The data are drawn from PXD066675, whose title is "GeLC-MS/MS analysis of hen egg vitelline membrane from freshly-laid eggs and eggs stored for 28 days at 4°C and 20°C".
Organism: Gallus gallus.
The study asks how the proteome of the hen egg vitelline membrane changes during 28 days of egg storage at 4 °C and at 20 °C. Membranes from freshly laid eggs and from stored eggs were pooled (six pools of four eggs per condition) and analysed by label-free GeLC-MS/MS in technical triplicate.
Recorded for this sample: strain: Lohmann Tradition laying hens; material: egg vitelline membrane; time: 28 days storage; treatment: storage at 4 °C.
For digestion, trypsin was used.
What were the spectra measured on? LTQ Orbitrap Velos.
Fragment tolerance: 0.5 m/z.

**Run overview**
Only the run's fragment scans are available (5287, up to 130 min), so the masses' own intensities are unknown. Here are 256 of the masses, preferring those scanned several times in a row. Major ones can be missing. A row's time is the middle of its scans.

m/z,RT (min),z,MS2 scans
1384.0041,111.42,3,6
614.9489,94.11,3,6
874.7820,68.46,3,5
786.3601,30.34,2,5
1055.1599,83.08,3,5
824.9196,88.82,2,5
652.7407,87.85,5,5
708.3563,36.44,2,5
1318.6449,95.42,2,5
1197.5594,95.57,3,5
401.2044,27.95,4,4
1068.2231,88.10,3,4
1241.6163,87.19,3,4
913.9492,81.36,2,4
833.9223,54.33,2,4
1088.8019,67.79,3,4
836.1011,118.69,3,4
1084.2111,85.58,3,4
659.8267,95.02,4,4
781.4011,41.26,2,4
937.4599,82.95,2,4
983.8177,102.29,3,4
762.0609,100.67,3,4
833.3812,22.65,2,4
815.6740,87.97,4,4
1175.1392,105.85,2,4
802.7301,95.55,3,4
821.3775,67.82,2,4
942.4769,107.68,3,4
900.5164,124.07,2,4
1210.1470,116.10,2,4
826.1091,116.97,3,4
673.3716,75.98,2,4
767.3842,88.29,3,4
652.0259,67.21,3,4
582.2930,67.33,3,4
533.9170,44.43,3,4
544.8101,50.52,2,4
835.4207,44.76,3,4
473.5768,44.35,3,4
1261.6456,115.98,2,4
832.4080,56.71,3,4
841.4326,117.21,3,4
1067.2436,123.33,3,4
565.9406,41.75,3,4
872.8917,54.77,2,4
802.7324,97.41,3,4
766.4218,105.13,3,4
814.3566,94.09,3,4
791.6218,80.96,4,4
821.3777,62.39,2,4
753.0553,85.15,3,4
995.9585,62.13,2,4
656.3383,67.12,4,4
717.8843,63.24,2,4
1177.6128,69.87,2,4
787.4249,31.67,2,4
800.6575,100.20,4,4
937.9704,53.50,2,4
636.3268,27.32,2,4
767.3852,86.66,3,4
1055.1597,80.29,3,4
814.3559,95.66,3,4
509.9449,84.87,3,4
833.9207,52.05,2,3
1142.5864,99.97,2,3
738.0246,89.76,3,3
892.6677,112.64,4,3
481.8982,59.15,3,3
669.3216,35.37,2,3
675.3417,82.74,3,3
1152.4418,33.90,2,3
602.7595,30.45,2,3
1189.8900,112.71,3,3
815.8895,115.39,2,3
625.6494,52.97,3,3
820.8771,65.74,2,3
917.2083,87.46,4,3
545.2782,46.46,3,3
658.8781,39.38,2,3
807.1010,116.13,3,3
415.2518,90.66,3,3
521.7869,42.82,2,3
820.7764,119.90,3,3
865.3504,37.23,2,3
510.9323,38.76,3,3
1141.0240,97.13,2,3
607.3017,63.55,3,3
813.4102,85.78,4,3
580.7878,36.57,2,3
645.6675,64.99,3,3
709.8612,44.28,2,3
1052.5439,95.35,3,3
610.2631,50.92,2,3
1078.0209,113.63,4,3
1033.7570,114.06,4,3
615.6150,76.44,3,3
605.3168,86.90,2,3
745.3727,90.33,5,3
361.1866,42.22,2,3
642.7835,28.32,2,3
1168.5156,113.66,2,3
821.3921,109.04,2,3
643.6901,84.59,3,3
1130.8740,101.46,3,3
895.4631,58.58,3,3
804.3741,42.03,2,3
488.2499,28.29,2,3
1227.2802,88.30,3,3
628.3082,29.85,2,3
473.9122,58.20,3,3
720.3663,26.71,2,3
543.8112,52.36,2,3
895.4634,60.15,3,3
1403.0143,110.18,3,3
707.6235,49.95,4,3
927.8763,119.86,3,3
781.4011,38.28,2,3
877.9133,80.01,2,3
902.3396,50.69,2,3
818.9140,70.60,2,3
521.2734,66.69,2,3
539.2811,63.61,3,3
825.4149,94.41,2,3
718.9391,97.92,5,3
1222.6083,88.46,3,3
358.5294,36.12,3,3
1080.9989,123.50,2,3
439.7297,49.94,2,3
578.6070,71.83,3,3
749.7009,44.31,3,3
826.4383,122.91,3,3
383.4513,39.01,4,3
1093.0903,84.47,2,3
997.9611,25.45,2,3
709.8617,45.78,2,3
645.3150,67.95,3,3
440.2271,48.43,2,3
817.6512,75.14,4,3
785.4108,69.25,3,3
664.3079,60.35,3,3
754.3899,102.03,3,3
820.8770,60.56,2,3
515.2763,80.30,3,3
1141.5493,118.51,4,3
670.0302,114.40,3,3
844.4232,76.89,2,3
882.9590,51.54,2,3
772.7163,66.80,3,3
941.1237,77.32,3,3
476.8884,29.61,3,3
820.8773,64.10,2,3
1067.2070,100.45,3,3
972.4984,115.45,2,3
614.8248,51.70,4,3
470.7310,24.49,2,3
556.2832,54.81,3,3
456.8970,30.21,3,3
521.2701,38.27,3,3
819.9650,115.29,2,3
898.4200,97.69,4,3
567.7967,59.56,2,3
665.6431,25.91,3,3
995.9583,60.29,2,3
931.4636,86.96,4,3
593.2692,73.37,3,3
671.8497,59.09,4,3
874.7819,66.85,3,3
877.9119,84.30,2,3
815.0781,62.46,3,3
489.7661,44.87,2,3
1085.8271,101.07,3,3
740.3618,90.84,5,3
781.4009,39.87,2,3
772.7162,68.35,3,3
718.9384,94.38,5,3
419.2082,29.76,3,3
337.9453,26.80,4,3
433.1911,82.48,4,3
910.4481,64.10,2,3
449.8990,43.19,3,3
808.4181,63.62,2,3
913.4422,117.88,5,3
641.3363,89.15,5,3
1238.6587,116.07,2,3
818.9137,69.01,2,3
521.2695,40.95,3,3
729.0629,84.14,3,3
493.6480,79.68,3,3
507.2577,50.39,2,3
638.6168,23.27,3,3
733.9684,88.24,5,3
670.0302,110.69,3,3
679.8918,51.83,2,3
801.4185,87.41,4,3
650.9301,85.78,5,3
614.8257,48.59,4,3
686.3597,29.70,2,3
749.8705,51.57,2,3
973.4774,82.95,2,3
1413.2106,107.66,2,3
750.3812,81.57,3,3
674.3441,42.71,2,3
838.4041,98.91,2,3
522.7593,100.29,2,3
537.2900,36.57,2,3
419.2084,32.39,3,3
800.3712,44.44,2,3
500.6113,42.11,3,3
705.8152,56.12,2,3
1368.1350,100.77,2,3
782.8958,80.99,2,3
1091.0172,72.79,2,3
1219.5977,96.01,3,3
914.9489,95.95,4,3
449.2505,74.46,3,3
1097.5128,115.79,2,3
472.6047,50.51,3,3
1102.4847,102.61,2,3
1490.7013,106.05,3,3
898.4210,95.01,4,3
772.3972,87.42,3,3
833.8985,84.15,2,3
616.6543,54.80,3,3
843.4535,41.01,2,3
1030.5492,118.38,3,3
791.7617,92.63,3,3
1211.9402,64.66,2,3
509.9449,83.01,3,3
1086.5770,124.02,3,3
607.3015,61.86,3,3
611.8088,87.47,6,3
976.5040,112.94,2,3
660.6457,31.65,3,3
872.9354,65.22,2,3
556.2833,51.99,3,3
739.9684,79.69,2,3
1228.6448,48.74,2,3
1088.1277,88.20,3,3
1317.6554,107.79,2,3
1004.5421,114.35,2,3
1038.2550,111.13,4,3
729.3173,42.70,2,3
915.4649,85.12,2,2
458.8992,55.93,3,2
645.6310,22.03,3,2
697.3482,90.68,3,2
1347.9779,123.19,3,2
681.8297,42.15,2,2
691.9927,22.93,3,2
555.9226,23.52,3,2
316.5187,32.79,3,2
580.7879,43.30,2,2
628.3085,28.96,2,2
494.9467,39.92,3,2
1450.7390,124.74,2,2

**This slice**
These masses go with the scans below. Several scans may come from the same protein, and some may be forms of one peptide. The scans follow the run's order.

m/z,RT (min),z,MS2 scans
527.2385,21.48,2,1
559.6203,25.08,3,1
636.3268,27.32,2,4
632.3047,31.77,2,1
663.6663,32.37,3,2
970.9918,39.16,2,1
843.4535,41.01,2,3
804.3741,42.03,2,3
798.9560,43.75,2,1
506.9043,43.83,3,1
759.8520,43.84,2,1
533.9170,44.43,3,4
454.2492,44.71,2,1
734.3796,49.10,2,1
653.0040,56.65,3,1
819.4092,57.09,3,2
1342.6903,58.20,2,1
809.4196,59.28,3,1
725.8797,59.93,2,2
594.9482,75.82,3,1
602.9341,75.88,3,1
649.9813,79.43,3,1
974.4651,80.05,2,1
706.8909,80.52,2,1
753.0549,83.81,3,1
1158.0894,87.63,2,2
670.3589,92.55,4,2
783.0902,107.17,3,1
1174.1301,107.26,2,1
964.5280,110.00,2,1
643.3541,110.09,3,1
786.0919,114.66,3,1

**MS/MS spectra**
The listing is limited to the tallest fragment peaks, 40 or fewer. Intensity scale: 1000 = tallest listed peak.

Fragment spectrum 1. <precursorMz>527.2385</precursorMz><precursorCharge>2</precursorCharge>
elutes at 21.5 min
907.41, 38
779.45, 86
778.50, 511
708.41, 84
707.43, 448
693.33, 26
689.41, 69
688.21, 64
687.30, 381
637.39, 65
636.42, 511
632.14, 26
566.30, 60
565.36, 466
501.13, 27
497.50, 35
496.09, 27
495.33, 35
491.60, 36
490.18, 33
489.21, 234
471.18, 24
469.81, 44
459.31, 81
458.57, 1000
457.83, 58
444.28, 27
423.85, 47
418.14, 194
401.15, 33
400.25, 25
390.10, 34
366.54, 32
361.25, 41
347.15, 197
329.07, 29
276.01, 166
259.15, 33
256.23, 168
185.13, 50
Peak assignments:
- 276.01: b2
- 329.07: b3-H2O
- 347.15: b3
- 361.25: y3
- 390.10: a4
- 400.25: b4-H2O
- 401.15: b4-NH3
- 418.14: b4
- 469.81: y9^2
- 471.18: b5-H2O
- 489.21: b5
- 490.18: b5 M+1
- 565.36: y5
- 566.30: y5 M+1
- 636.42: y6
- 637.39: y6 M+1
- 689.41: y7-H2O
- 693.33: b7
- 707.43: y7
- 708.41: y7 M+1
- 778.50: y8
- 779.45: y8 M+1
- 907.41: b9
Best hit: DC[Carbamidomethyl]AAAGM[Oxidation]TLK (99%)

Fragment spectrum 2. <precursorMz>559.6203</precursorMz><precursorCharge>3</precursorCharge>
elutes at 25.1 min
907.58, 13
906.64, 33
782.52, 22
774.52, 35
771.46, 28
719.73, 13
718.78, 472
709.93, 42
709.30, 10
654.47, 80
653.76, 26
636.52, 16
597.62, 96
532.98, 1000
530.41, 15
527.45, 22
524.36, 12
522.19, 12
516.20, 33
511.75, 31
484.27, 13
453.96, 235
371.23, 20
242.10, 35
Peak assignments:
- 242.10: b2
- 371.23: b3
- 453.96: y8^2
- 484.27: b4
- 511.75: y9^2
- 527.45: a5
- 597.62: y11^2
- 653.76: y12^2
- 718.78: y13^2
- 771.46: b7
- 782.52: y14^2
- 906.64: y8
Best hit: IQEIATDPGAEKNYK (90%)

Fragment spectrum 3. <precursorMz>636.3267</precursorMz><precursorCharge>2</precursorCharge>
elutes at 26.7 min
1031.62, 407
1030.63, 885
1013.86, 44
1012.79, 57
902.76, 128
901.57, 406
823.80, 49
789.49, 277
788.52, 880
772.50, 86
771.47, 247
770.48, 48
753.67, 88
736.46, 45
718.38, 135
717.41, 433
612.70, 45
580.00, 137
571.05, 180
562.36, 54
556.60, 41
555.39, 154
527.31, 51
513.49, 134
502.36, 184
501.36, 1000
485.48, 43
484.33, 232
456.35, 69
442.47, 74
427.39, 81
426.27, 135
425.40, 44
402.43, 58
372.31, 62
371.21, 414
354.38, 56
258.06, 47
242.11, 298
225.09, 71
Relative to scan 2, the neutral mass is about 405.20 Da lighter. Shared peaks include that scan's b2, b3, b4 and b7. Shifted by that mass, divided by the ion's charge: that scan's y8 to 501.36 (y5 here), y14^2 to 580.00 (y11^2 here).
Peak assignments:
- 225.09: b2-NH3
- 242.11: b2
- 354.38: b3-NH3
- 371.21: b3
- 372.31: b3 M+1
- 442.47: y9-H2O^2
- 456.35: a4
- 484.33: b4
- 485.48: b4 M+1
- 501.36: y5
- 502.36: y5 M+1
- 527.31: a5
- 555.39: b5
- 571.05: y11-H2O^2
- 580.00: y11^2
- 717.41: y7
- 718.38: y7 M+1
- 770.48: y8-H2O
- 771.47: b7
- 772.50: b7 M+1
- 788.52: y8
- 789.49: y8 M+1
- 901.57: y9
- 902.76: y9 M+1
- 1030.63: y10
- 1031.62: y10 M+1
Best hit: IQEIATDPGAEK (99%)

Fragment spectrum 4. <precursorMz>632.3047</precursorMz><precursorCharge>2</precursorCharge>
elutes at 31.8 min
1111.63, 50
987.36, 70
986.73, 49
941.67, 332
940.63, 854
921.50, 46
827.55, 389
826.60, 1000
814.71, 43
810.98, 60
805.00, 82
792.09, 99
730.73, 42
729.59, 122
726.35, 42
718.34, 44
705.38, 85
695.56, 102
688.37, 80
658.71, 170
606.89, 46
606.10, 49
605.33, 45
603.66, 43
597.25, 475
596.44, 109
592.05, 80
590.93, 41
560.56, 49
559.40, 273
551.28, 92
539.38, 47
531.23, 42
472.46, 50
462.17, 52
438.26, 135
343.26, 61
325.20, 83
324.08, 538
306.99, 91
Peak assignments:
- 324.08: b2
- 343.26: y3
- 438.26: b3
- 472.46: y4
- 559.40: y5
- 560.56: y5 M+1
- 688.37: b6-NH3
- 705.38: b6
- 729.59: y7
- 730.73: y7 M+1
- 826.60: y8
- 827.55: y8 M+1
- 921.50: b8
- 940.63: y9
- 941.67: y9 M+1
Best hit: YC[Carbamidomethyl]NPGISEPVK (99%)

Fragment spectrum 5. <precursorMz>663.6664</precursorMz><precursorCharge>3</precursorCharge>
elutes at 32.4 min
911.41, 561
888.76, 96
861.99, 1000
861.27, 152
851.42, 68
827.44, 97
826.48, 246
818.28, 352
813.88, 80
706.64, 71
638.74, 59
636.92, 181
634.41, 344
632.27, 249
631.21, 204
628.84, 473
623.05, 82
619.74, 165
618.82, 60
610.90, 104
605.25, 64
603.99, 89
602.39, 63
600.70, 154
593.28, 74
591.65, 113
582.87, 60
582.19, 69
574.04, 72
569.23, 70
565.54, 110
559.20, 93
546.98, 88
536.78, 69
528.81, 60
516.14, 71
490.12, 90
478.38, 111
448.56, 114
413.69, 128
Peak assignments:
- 413.69: y8^2
- 559.20: y5
- 582.19: b10^2
- 631.21: b11^2
- 632.27: y11^2
- 818.28: y14^2
- 826.48: y8
- 827.44: y8 M+1
- 911.41: y16^2
Best hit: APVSTNRYC[Carbamidomethyl]NPGISEPVK (90%)

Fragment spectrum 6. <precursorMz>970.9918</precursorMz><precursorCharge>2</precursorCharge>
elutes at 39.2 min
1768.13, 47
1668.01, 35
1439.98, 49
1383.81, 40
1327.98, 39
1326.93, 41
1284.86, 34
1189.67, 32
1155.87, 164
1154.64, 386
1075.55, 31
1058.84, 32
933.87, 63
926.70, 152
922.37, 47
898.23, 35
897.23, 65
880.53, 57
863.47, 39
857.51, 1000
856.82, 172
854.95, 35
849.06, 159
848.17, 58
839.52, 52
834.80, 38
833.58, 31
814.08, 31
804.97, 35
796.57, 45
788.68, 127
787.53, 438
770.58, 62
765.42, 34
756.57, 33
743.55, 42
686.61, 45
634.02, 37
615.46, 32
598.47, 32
Peak assignments:
- 615.46: y5
- 686.61: y6
- 770.58: y7-NH3
- 787.53: y7
- 788.68: y7 M+1
- 856.82: y15^2
- 1154.64: b10
- 1383.81: y12-NH3
- 1439.98: b13
- 1668.01: b15
Best hit: VESPQGLRDD[Carbamidomethyl]TALNNVR (15%); VESPQGLRD[Carbamidomethyl]DTALNNVR (15%)

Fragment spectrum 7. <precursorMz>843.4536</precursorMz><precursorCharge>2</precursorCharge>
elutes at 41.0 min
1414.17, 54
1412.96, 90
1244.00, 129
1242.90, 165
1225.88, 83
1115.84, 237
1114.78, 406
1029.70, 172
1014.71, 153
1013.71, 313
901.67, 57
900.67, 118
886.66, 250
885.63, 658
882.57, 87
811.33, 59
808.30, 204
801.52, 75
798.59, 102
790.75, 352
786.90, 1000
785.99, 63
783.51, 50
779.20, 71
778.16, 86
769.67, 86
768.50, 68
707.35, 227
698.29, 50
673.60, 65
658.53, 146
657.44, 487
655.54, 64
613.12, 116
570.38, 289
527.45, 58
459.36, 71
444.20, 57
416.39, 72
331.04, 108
Peak assignments:
- 416.39: a4
- 570.38: y5
- 613.12: y11-H2O^2
- 655.54: b6-H2O
- 657.44: y6
- 658.53: y6 M+1
- 673.60: b6
- 707.35: y13^2
- 768.50: y7-H2O
- 778.16: y14-H2O^2
- 783.51: b7-H2O
- 786.90: y14^2
- 801.52: b7
- 882.57: b8-H2O
- 885.63: y8
- 886.66: y8 M+1
- 900.67: b8
- 901.67: b8 M+1
- 1013.71: y9
- 1014.71: y9 M+1
- 1029.70: b9
- 1114.78: y10
- 1115.84: y10 M+1
- 1225.88: y11-NH3
- 1242.90: y11
- 1244.00: y11 M+1
- 1412.96: y13
Best hit: IC[Carbamidomethyl]GLQTKVESPQGLR (99%)

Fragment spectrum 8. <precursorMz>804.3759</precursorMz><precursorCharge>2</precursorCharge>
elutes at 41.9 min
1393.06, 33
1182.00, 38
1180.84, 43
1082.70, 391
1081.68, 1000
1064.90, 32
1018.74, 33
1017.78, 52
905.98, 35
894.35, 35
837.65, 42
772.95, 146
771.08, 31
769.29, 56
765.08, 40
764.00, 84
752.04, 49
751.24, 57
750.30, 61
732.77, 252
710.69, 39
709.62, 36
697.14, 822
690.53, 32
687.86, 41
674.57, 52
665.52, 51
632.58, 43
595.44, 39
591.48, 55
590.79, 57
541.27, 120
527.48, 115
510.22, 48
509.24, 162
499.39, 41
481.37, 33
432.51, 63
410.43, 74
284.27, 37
Peak assignments:
- 432.51: y4
- 499.39: a6
- 509.24: b6-H2O
- 510.22: b6-H2O M+1
- 527.48: b6
- 541.27: y9^2
- 595.44: y5
- 697.14: y12^2
- 709.62: y6
- 732.77: y13^2
- 837.65: y7
- 1081.68: y9
- 1082.70: y9 M+1
- 1180.84: y10
- 1182.00: y10 M+1
Best hit: GSAPDVPM[Oxidation]QNYGSLR (99%)

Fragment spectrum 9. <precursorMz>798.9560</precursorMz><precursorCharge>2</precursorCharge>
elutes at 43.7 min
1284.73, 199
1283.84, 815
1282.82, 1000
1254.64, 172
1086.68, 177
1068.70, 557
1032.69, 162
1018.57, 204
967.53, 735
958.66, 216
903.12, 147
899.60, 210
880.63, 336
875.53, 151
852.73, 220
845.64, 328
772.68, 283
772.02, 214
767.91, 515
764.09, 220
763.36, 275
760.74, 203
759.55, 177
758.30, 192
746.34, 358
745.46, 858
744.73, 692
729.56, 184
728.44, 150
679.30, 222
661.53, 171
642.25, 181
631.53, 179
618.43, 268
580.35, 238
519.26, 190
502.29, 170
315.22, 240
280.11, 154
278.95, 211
Peak assignments:
- 315.22: b3
- 502.29: y5-NH3
- 519.26: y5
- 618.43: y6
- 642.25: y12^2
- 728.44: y7-H2O
- 845.64: y8
- 958.66: y9
- 1086.68: y10
- 1282.82: y12
- 1283.84: y12 M+1
Best hit: GKEPVQIVQVSTVGR (99%)

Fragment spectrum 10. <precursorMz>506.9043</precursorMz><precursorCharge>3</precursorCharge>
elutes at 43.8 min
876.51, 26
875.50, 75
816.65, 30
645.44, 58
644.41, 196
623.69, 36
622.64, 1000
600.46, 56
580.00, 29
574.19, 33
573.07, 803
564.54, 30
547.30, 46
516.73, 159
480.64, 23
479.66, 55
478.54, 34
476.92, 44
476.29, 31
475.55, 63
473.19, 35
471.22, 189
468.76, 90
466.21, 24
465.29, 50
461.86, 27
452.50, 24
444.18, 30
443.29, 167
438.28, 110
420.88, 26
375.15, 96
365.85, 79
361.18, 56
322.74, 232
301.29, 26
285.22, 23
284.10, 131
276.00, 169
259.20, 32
Peak assignments:
- 276.00: b2
- 322.74: y5^2
- 361.18: y2
- 375.15: b3
- 438.28: b8^2
- 468.76: y12^3
- 471.22: b4-NH3
- 516.73: y9^2
- 547.30: y4
- 573.07: y10^2
- 580.00: b11^2
- 622.64: y11^2
- 644.41: y5
- 645.44: y5 M+1
- 875.50: b8
- 876.51: b8 M+1
Best hit: DC[Carbamidomethyl]VLSKGDPGEWR (99%)

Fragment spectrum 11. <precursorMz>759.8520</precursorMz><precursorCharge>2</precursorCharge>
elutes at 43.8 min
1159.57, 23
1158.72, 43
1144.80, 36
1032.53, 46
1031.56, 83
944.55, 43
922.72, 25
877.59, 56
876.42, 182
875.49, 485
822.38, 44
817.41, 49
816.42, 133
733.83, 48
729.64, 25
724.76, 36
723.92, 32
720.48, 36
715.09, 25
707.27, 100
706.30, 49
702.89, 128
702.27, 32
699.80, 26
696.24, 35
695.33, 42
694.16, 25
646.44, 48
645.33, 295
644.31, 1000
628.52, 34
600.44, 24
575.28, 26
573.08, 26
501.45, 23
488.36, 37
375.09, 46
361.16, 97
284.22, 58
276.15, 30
The same neutral mass as scan 10, at another charge and at about the same time. The peaks in common include that scan's b2, b3, b8, y2, y5 and y10^2.
Peak assignments:
- 276.15: b2
- 361.16: y2
- 375.09: b3
- 488.36: b4
- 573.08: y10^2
- 575.28: b5
- 644.31: y5
- 645.33: y5 M+1
- 816.42: y7
- 817.41: y7 M+1
- 875.49: b8
- 876.42: b8 M+1
- 1031.56: y9
- 1032.53: y9 M+1
- 1144.80: y10
- 1158.72: b11
- 1159.57: b11 M+1
Best hit: DC[Carbamidomethyl]VLSKGDPGEWR (99%)

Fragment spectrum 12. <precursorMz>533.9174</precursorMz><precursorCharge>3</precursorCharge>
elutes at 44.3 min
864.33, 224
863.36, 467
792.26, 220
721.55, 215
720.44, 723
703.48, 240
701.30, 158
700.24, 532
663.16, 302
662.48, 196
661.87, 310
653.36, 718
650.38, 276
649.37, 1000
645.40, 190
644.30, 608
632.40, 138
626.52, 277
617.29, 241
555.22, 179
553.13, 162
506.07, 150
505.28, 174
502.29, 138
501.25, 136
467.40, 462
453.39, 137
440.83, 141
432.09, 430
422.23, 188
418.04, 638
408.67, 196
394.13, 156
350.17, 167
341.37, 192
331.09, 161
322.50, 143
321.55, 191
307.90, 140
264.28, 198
Peak assignments:
- 331.09: y3
- 440.83: b7^2
- 467.40: b8-H2O^2
- 555.22: b4-H2O
- 632.40: y6-NH3 or a5
- 649.37: y6
- 650.38: y6 M+1
- 661.87: b12-H2O^2
- 663.16: y12^2
- 700.24: b6-NH3
- 701.30: b6-NH3 M+1
- 720.44: y7
- 721.55: y7 M+1
Best hit: QFC[Carbamidomethyl]HSGYANGFALK (90%)

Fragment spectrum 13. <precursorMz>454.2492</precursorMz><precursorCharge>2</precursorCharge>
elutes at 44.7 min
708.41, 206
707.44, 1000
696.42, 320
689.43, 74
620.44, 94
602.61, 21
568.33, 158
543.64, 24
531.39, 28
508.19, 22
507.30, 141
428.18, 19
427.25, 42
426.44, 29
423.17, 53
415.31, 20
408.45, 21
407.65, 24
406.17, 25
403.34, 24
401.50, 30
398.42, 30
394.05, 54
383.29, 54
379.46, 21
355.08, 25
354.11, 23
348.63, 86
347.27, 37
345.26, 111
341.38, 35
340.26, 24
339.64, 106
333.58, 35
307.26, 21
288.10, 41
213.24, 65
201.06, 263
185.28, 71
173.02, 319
Peak assignments:
- 173.02: a2
- 201.06: b2
- 288.10: b3
- 345.26: y6-H2O^2
- 347.27: y3
- 383.29: b4-H2O
- 507.30: y4
- 508.19: y4 M+1
- 620.44: y5
- 689.43: y6-H2O
- 707.44: y6
- 708.41: y6 M+1
Best hit: SLSIC[Carbamidomethyl]SLK (98%)

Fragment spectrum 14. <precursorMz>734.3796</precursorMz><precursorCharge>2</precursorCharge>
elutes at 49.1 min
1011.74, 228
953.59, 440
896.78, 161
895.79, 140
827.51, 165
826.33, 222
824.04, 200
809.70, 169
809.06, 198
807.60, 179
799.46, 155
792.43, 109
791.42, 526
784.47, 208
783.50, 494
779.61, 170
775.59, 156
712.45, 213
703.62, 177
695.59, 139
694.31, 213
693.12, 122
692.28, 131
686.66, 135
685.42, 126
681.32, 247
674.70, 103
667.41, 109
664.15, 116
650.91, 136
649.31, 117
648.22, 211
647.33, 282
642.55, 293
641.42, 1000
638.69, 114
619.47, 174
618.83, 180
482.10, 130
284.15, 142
Peak assignments:
- 618.83: y13^2
- 641.42: y6
- 642.55: y6 M+1
- 667.41: b8-H2O
- 685.42: b8
- 712.45: y7
- 783.50: y8
- 784.47: y8 M+1
- 799.46: a10
- 953.59: y10
Best hit: SSGPGEGLAAPLAQGR (90%)

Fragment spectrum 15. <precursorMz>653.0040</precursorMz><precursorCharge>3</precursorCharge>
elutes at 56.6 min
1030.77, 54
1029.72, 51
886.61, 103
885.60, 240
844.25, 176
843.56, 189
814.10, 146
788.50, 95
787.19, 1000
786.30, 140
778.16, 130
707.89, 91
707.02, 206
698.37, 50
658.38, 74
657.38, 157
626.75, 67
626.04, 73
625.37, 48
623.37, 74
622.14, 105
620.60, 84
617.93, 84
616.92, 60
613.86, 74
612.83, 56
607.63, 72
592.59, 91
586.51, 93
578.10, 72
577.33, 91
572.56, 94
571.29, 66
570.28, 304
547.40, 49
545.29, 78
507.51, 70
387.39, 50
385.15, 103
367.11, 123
Relative to scan 7, the neutral mass is about 271.10 Da heavier. The peaks in common include scan 7's y5, y6, y8, y13^2 and y14^2.
Peak assignments:
- 367.11: b3-H2O
- 385.15: b3
- 507.51: y9^2
- 545.29: b4
- 570.28: y5
- 571.29: y5 M+1
- 577.33: b10-H2O^2
- 586.51: b10^2
- 612.83: y11-H2O^2
- 622.14: y11^2
- 657.38: y6
- 658.38: y6 M+1
- 707.02: y13^2
- 778.16: y14-H2O^2
- 786.30: y7
- 787.19: y14^2
- 843.56: y15^2 or b7
- 885.60: y8
- 886.61: y8 M+1
Best hit: C[Pyro-carbamidomethyl]KIC[Carbamidomethyl]GLQTKVESPQGLR (70%)

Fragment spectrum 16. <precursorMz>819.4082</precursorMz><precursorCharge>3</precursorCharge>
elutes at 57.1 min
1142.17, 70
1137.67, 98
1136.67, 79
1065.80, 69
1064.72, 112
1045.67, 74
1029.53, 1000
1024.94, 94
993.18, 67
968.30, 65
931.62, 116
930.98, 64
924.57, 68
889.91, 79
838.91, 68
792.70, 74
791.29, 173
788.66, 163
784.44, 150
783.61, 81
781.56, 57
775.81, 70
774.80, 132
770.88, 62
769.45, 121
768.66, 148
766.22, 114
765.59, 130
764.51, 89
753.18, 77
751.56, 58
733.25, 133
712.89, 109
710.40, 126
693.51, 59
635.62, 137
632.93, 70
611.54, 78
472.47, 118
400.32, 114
Peak assignments:
- 400.32: b5
- 472.47: y4
- 635.62: y11^2
- 710.40: y19^3
- 765.59: b15^2 or y13-H2O^2
- 774.80: y13^2
- 930.98: y16^2
- 993.18: b19^2
- 1064.72: y19^2
- 1136.67: y21^2
- 1137.67: y10-H2O
Best hit: SPGSAPVTVIYN[Deamidated]NNNRPSDIPSR (20%); SPGSAPVTVIYNNNN[Deamidated]RPSDIPSR (15%); SPGSAPVTVIYNN[Deamidated]NNRPSDIPSR (10%); SPGSAPVTVIYNNN[Deamidated]NRPSDIPSR (10%)

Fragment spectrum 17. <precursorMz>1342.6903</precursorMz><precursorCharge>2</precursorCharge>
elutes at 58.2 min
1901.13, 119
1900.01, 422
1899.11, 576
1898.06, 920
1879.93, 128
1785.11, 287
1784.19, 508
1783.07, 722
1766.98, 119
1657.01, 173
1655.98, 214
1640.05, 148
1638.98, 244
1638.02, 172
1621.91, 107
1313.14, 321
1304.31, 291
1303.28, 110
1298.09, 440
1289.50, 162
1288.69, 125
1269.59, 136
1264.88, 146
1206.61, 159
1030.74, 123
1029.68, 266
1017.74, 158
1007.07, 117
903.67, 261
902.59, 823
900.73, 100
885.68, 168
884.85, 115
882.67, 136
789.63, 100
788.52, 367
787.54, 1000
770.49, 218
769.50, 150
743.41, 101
Compared with scan 7, this peptide measures about 998.47 Da heavier. The peaks in common include scan 7's b8 and b9. Shifted by that mass: scan 7's y6 to 1655.98 (y15 here).
Peak assignments:
- 769.50: y7-H2O
- 770.49: y7-NH3
- 787.54: y7
- 788.52: y7 M+1
- 882.67: b8-H2O
- 900.73: b8
- 902.59: y8
- 903.67: y8 M+1
- 1017.74: y9
- 1029.68: b9
- 1030.74: b9 M+1
- 1638.02: y15-H2O
- 1638.98: y15-NH3
- 1640.05: y15-NH3 M+1
- 1655.98: y15
- 1657.01: y15 M+1
- 1766.98: y16-H2O
- 1783.07: b16
- 1784.19: b16 M+1
- 1898.06: b17
- 1899.11: b17 M+1
Best hit: IC[Carbamidomethyl]GLQTKVESPQGLRDDTALNNVR (90%)

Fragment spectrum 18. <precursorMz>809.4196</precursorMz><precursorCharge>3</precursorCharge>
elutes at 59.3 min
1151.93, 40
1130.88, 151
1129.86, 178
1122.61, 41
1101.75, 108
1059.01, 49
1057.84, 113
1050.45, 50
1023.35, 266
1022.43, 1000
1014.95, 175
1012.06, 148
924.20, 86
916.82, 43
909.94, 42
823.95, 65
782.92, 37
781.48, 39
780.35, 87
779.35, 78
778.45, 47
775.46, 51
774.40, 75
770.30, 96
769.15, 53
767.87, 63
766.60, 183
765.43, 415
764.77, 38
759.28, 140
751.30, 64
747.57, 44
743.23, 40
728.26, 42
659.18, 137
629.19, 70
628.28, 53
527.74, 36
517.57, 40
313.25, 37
Peak assignments:
- 313.25: b4
- 628.28: y11^2
- 770.30: y7
- 780.35: b9
- 781.48: b9 M+1
- 823.95: y14^2
- 924.20: y16^2
- 1022.43: y18^2
- 1057.84: y19^2
- 1129.86: y21^2
Best hit: APGSAPVTVIYDNTNRPSNIPSR (90%)

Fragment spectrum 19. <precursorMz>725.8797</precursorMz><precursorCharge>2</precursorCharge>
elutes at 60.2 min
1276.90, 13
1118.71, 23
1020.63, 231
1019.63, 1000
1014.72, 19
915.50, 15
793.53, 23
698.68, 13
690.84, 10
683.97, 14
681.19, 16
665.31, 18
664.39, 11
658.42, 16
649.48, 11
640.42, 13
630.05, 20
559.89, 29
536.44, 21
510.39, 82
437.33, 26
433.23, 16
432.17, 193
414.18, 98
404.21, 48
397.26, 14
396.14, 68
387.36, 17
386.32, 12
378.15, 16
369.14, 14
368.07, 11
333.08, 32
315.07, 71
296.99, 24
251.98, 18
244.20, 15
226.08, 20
Peak assignments:
- 244.20: b3-H2O
- 315.07: b4-H2O
- 333.08: b4
- 404.21: a5
- 414.18: b5-H2O
- 432.17: b5
- 433.23: b5 M+1
- 437.33: y3
- 510.39: y9^2
- 536.44: y4
- 559.89: y10^2
- 649.48: y5
- 658.42: b7
- 793.53: y7
- 915.50: b10
- 1019.63: y9
- 1020.63: y9 M+1
- 1118.71: y10
Best hit: SSSAVPEGSLVYVR (99%)

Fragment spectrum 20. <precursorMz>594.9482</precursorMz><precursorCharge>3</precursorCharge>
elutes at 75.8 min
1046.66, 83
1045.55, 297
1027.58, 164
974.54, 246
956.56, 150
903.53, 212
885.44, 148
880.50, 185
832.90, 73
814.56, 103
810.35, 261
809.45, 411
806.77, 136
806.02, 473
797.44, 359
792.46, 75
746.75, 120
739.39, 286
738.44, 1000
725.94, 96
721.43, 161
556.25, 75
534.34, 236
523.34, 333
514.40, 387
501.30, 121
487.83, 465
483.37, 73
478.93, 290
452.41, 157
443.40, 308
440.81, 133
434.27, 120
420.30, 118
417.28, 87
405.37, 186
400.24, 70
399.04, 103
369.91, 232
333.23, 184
Peak assignments:
- 333.23: y2
- 369.91: y6^2
- 405.37: y7^2
- 420.30: y3
- 440.81: y8^2
- 443.40: b10-H2O^2
- 452.41: b10^2
- 478.93: b11-H2O^2
- 483.37: b6-H2O
- 487.83: b11^2
- 501.30: b6
- 514.40: b12-H2O^2
- 523.34: b12^2
- 534.34: y4
- 721.43: y6-NH3
- 725.94: b16^2
- 738.44: y6
- 739.39: y6 M+1
- 792.46: y7-NH3
- 806.02: y16^2
- 809.45: y7
- 810.35: y7 M+1
- 880.50: y8
- 885.44: b10-H2O
- 903.53: b10
- 974.54: b11
- 1027.58: b12-H2O
- 1045.55: b12
- 1046.66: b12 M+1
Best hit: TATGAVEDSAAAFGNSWK (90%)

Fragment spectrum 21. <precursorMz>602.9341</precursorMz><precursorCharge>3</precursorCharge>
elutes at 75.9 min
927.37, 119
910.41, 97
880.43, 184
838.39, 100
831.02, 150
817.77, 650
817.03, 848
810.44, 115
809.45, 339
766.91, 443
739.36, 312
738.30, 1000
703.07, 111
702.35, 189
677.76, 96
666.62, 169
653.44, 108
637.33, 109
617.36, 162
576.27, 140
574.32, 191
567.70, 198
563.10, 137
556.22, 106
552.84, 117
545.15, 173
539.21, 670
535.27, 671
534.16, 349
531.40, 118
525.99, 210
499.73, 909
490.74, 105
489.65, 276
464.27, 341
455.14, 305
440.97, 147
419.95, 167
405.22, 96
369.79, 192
Against scan 20, this peptide measures about 23.96 Da heavier. The peaks in common include scan 20's y4, y6, y6^2, y7, y7^2, y8 and y8^2. Shifted by that mass, divided by the ion's charge: scan 20's b10 to 927.37, b10^2 to 464.27, b11^2 to 499.73, b12^2 to 535.27, y16^2 to 817.77.
Peak assignments:
- 369.79: y6^2
- 405.22: y7^2
- 440.97: y8^2
- 455.14: b10-H2O^2
- 464.27: b10^2
- 499.73: b11^2
- 534.16: y4
- 535.27: b12^2
- 637.33: b14^2
- 738.30: y6
- 739.36: y6 M+1
- 809.45: y7
- 810.44: y7 M+1
- 817.77: y16^2
- 831.02: b17^2
- 880.43: y8
- 927.37: b10
Best hit: TATGAVEDSAAAFGNSWK with an aluminium ion in place of three protons (+23.958 Da) (unlocalised) (90%)

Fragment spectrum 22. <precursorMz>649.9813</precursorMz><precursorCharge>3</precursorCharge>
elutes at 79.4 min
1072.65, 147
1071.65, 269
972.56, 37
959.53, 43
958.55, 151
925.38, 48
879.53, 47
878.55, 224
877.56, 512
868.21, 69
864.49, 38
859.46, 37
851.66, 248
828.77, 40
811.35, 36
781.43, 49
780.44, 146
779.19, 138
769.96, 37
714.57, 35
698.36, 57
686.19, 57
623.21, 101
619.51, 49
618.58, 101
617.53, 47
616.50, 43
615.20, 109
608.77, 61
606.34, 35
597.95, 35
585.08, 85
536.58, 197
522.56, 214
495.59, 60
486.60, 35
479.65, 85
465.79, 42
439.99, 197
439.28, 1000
Peak assignments:
- 439.28: y3-H2O or y7^2
- 479.65: b8^2
- 536.58: b9^2 or y9-H2O^2
- 585.08: b10^2
- 780.44: y6
- 781.43: y6 M+1
- 851.66: y14^2
- 859.46: b7
- 877.56: y7
- 878.55: y7 M+1
- 925.38: y15^2
- 958.55: b8
- 959.53: b8 M+1
- 1071.65: b9
- 1072.65: b9 M+1
Best hit: VFAEC[Carbamidomethyl]HDVIPPEPFYK (90%)

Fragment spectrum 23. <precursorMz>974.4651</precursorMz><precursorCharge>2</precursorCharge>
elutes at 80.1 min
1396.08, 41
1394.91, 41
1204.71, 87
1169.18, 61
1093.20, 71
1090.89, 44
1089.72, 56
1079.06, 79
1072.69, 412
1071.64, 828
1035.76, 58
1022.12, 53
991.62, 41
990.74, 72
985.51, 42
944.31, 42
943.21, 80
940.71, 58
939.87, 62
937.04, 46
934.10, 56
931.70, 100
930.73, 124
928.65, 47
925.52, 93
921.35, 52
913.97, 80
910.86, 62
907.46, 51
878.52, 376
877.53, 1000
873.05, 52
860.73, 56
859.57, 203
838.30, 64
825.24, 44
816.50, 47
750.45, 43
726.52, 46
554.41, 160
Peak assignments:
- 554.41: y4
- 726.52: b6-H2O
- 859.57: y7-H2O or b7
- 877.53: y7
- 878.52: y7 M+1
- 990.74: y8
- 991.62: y8 M+1
- 1071.64: b9
- 1072.69: b9 M+1
- 1089.72: y9
- 1090.89: y9 M+1
- 1204.71: y10
Best hit: VFAEC[Carbamidomethyl]HDVIPPEPFYK (90%)

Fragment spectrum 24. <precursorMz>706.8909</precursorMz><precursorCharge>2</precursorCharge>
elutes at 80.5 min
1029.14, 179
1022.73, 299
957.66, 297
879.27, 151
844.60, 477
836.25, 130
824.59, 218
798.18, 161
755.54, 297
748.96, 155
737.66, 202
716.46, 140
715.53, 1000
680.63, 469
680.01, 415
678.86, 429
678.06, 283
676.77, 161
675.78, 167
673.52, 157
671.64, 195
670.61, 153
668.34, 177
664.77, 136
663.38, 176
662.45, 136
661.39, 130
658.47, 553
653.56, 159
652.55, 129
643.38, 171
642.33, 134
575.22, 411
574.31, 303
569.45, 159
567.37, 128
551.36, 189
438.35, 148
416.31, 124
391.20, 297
Peak assignments:
- 391.20: y3
- 438.35: b5-H2O
- 569.45: b6
- 658.47: y6
- 678.86: y13^2
- 715.53: y7
- 716.46: y7 M+1
- 755.54: b8
- 824.59: a9
- 844.60: y8
- 957.66: y9
- 1022.73: b11
Best hit: GTILALEGPGISER (90%)

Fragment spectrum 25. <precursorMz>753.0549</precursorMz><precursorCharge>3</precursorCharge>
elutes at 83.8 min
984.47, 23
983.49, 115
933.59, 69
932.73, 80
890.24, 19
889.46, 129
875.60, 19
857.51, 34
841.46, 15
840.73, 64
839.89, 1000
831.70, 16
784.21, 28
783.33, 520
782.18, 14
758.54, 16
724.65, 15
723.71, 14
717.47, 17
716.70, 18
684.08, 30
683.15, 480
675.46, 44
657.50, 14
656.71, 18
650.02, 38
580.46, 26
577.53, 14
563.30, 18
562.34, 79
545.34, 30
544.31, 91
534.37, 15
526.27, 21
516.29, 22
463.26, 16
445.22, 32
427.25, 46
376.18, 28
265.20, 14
Peak assignments:
- 376.18: b3-H2O
- 562.34: b5-H2O
- 563.30: b5-H2O M+1
- 580.46: b5
- 675.46: b6-H2O
- 683.15: y12^2
- 783.33: y14^2
- 839.89: y15^2
- 889.46: y16^2
- 932.73: y17^2
- 983.49: y18^2
Best hit: EYTSVITVPNGGHWGKWGIR (90%)

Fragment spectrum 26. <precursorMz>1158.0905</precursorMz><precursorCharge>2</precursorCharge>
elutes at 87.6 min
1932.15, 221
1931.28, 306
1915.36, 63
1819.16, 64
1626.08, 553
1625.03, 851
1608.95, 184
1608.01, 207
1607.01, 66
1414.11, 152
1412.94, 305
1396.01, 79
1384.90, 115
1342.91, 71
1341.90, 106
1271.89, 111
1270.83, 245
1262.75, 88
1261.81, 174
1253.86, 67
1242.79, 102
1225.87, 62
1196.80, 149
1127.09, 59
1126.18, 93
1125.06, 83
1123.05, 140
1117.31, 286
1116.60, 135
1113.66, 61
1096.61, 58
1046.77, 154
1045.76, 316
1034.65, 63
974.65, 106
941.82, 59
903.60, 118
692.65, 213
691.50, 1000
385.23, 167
Peak assignments:
- 385.23: b3
- 691.50: y6
- 692.65: y6 M+1
- 903.60: y8
- 941.82: b8
- 974.65: y9
- 1045.76: y10
- 1046.77: y10 M+1
- 1113.66: a10
- 1242.79: a11
- 1253.86: b11-NH3
- 1261.81: y12
- 1262.75: y12 M+1
- 1270.83: b11
- 1271.89: b11 M+1
- 1341.90: b12
- 1342.91: b12 M+1
- 1384.90: a13
- 1396.01: b13-NH3
- 1412.94: b13
- 1414.11: b13 M+1
- 1607.01: b15-H2O
- 1608.01: b15-NH3
- 1608.95: b15-NH3 M+1
- 1625.03: b15
- 1626.08: b15 M+1
- 1931.28: y18
- 1932.15: y18 M+1
Best hit: RIDLSNNQISEAAPDAFQGLR (90%)

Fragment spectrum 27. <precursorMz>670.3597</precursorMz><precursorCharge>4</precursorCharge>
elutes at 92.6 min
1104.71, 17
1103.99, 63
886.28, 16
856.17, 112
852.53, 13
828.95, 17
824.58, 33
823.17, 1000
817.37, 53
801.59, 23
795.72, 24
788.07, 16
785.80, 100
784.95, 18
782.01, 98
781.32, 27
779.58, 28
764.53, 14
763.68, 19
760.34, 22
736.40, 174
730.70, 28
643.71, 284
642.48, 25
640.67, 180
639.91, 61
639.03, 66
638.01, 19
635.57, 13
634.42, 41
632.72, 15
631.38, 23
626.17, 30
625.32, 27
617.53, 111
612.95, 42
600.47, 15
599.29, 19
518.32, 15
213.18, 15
Peak assignments:
- 625.32: y17^3
- 631.38: y6
- 640.67: b17^3
- 736.40: y13^2 or y20^3
- 760.34: y7
- 823.17: y22^3
- 856.17: y23^3
- 1103.99: y20^2
Best hit: IVLM[Oxidation]PVHTDADIDKIQLEIQAGSR (98%)

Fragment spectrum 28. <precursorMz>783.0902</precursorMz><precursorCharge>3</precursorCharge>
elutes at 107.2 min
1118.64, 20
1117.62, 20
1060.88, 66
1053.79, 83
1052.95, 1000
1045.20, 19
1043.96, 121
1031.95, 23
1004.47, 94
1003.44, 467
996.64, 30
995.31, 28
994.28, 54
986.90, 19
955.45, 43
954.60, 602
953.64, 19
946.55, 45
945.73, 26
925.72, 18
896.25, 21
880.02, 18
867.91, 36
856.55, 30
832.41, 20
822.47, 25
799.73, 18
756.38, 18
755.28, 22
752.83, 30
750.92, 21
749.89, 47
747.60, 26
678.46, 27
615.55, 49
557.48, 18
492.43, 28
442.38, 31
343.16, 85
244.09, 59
Peak assignments:
- 244.09: y2
- 343.16: y3
- 615.55: b11^2
- 832.41: y7
- 1003.44: y9
- 1004.47: y9 M+1
- 1043.96: b19-NH3^2 or b19-H2O^2
- 1052.95: b19^2
Best hit: GIPKDVTELYLDGNQFTLVPK (90%)

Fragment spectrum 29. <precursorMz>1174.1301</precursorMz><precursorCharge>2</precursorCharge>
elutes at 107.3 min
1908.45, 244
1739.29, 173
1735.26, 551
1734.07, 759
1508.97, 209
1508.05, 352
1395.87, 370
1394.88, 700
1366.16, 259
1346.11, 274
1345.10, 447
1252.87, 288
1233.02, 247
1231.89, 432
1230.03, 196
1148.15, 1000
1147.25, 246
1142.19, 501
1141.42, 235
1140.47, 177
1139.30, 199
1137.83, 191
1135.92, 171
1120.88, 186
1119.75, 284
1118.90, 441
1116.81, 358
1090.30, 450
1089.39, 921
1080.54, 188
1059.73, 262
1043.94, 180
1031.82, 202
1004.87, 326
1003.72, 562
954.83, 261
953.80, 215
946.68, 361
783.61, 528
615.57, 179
Peak assignments:
- 615.57: b11^2
- 946.68: y8
- 953.80: b9
- 1003.72: y9
- 1004.87: y9 M+1
- 1031.82: y18-H2O^2
- 1089.39: y19^2
- 1116.81: b10
- 1118.90: y10
- 1119.75: y10 M+1
- 1230.03: b11
- 1231.89: y11
- 1233.02: y11 M+1
- 1394.88: y12
- 1395.87: y12 M+1
- 1508.05: y13
- 1508.97: y13 M+1
Best hit: GIPKDVTELYLDGNQFTLVPK (90%)

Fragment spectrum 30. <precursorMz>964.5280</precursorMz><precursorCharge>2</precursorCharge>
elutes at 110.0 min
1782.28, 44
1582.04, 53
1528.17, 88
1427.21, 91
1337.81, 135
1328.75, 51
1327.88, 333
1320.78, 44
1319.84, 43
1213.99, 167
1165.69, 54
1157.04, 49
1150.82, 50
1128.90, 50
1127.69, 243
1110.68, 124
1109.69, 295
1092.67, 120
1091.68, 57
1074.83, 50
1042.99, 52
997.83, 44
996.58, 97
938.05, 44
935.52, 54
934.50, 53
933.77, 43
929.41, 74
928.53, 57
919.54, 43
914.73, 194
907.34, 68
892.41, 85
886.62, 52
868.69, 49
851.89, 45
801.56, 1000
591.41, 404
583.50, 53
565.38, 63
Peak assignments:
- 583.50: b6-H2O
- 591.41: y5
- 801.56: y7
- 868.69: b9-H2O
- 886.62: b9
- 914.73: y8
- 996.58: b10-H2O
- 1109.69: b11-H2O
- 1127.69: b11
- 1213.99: y11
- 1319.84: b13-H2O
- 1320.78: b13-NH3
- 1327.88: y12
- 1328.75: y12 M+1
- 1337.81: b13
- 1427.21: y13
- 1528.17: y14
- 1582.04: b15
Best hit: ETGITVNGNQIPLPFSLK (99%)

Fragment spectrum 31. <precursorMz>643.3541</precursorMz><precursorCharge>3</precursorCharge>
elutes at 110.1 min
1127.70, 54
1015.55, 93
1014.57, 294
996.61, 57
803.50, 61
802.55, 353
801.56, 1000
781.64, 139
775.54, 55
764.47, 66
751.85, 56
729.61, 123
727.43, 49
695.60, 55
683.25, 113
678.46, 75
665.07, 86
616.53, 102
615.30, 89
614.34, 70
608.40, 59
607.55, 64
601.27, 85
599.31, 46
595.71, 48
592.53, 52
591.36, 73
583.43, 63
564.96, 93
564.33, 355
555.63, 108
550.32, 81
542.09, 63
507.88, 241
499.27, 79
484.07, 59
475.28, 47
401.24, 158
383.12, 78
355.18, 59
Same neutral mass as scan 30, at another charge and at about the same time. The peaks in common include that scan's b11, y5 and y7.
Peak assignments:
- 401.24: b4
- 507.88: b10^2
- 564.33: b11^2
- 583.43: b6-H2O
- 591.36: y5
- 601.27: b6
- 607.55: y11^2
- 764.47: y14^2
- 801.56: y7
- 802.55: y7 M+1
- 1014.57: b10
- 1015.55: b10 M+1
- 1127.70: b11
Best hit: ETGITVNGNQIPLPFSLK (90%)

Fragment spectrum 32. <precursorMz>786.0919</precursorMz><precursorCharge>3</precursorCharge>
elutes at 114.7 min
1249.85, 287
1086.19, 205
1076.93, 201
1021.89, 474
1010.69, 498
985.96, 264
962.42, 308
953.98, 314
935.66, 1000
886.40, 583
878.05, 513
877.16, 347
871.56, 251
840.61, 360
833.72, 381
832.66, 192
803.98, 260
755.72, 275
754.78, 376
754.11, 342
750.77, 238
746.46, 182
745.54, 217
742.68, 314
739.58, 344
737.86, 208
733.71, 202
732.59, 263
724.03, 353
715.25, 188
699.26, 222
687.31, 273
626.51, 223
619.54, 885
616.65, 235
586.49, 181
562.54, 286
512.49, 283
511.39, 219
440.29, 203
Peak assignments:
- 511.39: y5-H2O
- 586.49: b6
- 616.65: y6
- 687.31: y7
- 699.26: y14^2
- 715.25: b7-H2O
- 832.66: b8
- 871.56: y9
- 886.40: y17^2
Best hit: SVDNGIFVQLVQANSPASLAGLR (90%)

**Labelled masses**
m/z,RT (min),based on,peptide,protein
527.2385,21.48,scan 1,DC[Carbamidomethyl]AAAGM[Oxidation]TLK,MUC5B
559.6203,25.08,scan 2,IQEIATDPGAEKNYK,MUC5B
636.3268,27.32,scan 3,IQEIATDPGAEK,MUC5B
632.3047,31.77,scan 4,YC[Carbamidomethyl]NPGISEPVK,MUC5B
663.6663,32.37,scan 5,APVSTNRYC[Carbamidomethyl]NPGISEPVK,MUC5B
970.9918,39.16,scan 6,VESPQGLRDD[Carbamidomethyl]TALNNVR (only a guess),"VMO1, if the peptide is right"
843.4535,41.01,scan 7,IC[Carbamidomethyl]GLQTKVESPQGLR,VMO1
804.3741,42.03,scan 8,GSAPDVPM[Oxidation]QNYGSLR,VTG2
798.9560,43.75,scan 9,GKEPVQIVQVSTVGR,MUC5B
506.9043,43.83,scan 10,DC[Carbamidomethyl]VLSKGDPGEWR,MUC5B
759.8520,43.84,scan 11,DC[Carbamidomethyl]VLSKGDPGEWR,MUC5B
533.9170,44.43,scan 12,QFC[Carbamidomethyl]HSGYANGFALK,VMO1
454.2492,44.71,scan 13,SLSIC[Carbamidomethyl]SLK,MUC5B
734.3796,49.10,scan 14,SSGPGEGLAAPLAQGR,Collagen alpha-1(XVIII) chain (A0A8V0ZQJ6)
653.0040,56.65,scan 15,C[Pyro-carbamidomethyl]KIC[Carbamidomethyl]GLQTKVESPQGLR (uncertain),"VMO1, if the peptide is right"
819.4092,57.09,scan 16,SPGSAPVTVIYN[Deamidated]NNNRPSDIPSR (only a guess),"Ig-like domain-containing protein (A0A8V0ZZH6), if the peptide is right"
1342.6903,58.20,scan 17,IC[Carbamidomethyl]GLQTKVESPQGLRDDTALNNVR,VMO1
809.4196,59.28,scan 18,APGSAPVTVIYDNTNRPSNIPSR,a variant or close relative of Ig-like domain-containing protein (A0A8V0ZZH6)
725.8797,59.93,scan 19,SSSAVPEGSLVYVR,Collagen alpha-1(XVIII) chain (A0A8V0ZQJ6)
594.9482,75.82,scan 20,TATGAVEDSAAAFGNSWK,MUC5B
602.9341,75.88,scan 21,TATGAVEDSAAAFGNSWK with an aluminium ion in place of three protons (+23.958 Da) (unlocalised),MUC5B
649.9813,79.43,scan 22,VFAEC[Carbamidomethyl]HDVIPPEPFYK,Mucin-5AC (A0A8V1A049)
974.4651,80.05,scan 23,VFAEC[Carbamidomethyl]HDVIPPEPFYK,Mucin-5AC (A0A8V1A049)
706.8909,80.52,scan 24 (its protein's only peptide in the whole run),GTILALEGPGISER,THBS2 (rests on one peptide)
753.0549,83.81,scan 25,EYTSVITVPNGGHWGKWGIR,VMO1
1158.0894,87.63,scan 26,RIDLSNNQISEAAPDAFQGLR,SLIT2
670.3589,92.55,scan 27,IVLM[Oxidation]PVHTDADIDKIQLEIQAGSR,VTG2
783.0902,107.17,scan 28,GIPKDVTELYLDGNQFTLVPK,SLIT2
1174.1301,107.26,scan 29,GIPKDVTELYLDGNQFTLVPK,SLIT2
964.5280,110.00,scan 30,ETGITVNGNQIPLPFSLK,MUC5B
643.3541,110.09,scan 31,ETGITVNGNQIPLPFSLK,MUC5B
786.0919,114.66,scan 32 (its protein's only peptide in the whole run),SVDNGIFVQLVQANSPASLAGLR,SDCBP (rests on one peptide)

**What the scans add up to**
- Scans 1, 2, 3, 4, 5, 9, 10, 11, 13, 20, 21, 30 and 31: 10 peptides of Mucin-5B (MUC5B, Q98UI9). These scans cover residues 21-35, 104-121, 283-295, 547-564, 644-653, 917-924, 941-955 and 1604-1621 of its 2108 residues.
- Scans 7, 12, 17 and 25: 4 peptides of Vitelline membrane outer layer protein 1 (VMO1, P41366). These scans cover residues 24-57 and 155-178 of its 183 residues. Scans 6 and 15 may belong here too.
- Scans 8 and 27: 2 peptides of Vitellogenin-2 (VTG2, P02845). These scans cover residues 272-286 and 1028-1051 of its 1850 residues.
- Scans 14 and 19: 2 peptides of Collagen alpha-1(XVIII) chain (A0A8V0ZQJ6). These scans cover residues 661-674 and 887-902 of its 930 residues.
- Scans 26, 28 and 29: 2 peptides of Slit homolog 2 protein (SLIT2, A0A8V0Y6V4). These scans cover residues 331-351 and 746-766 of its 1533 residues.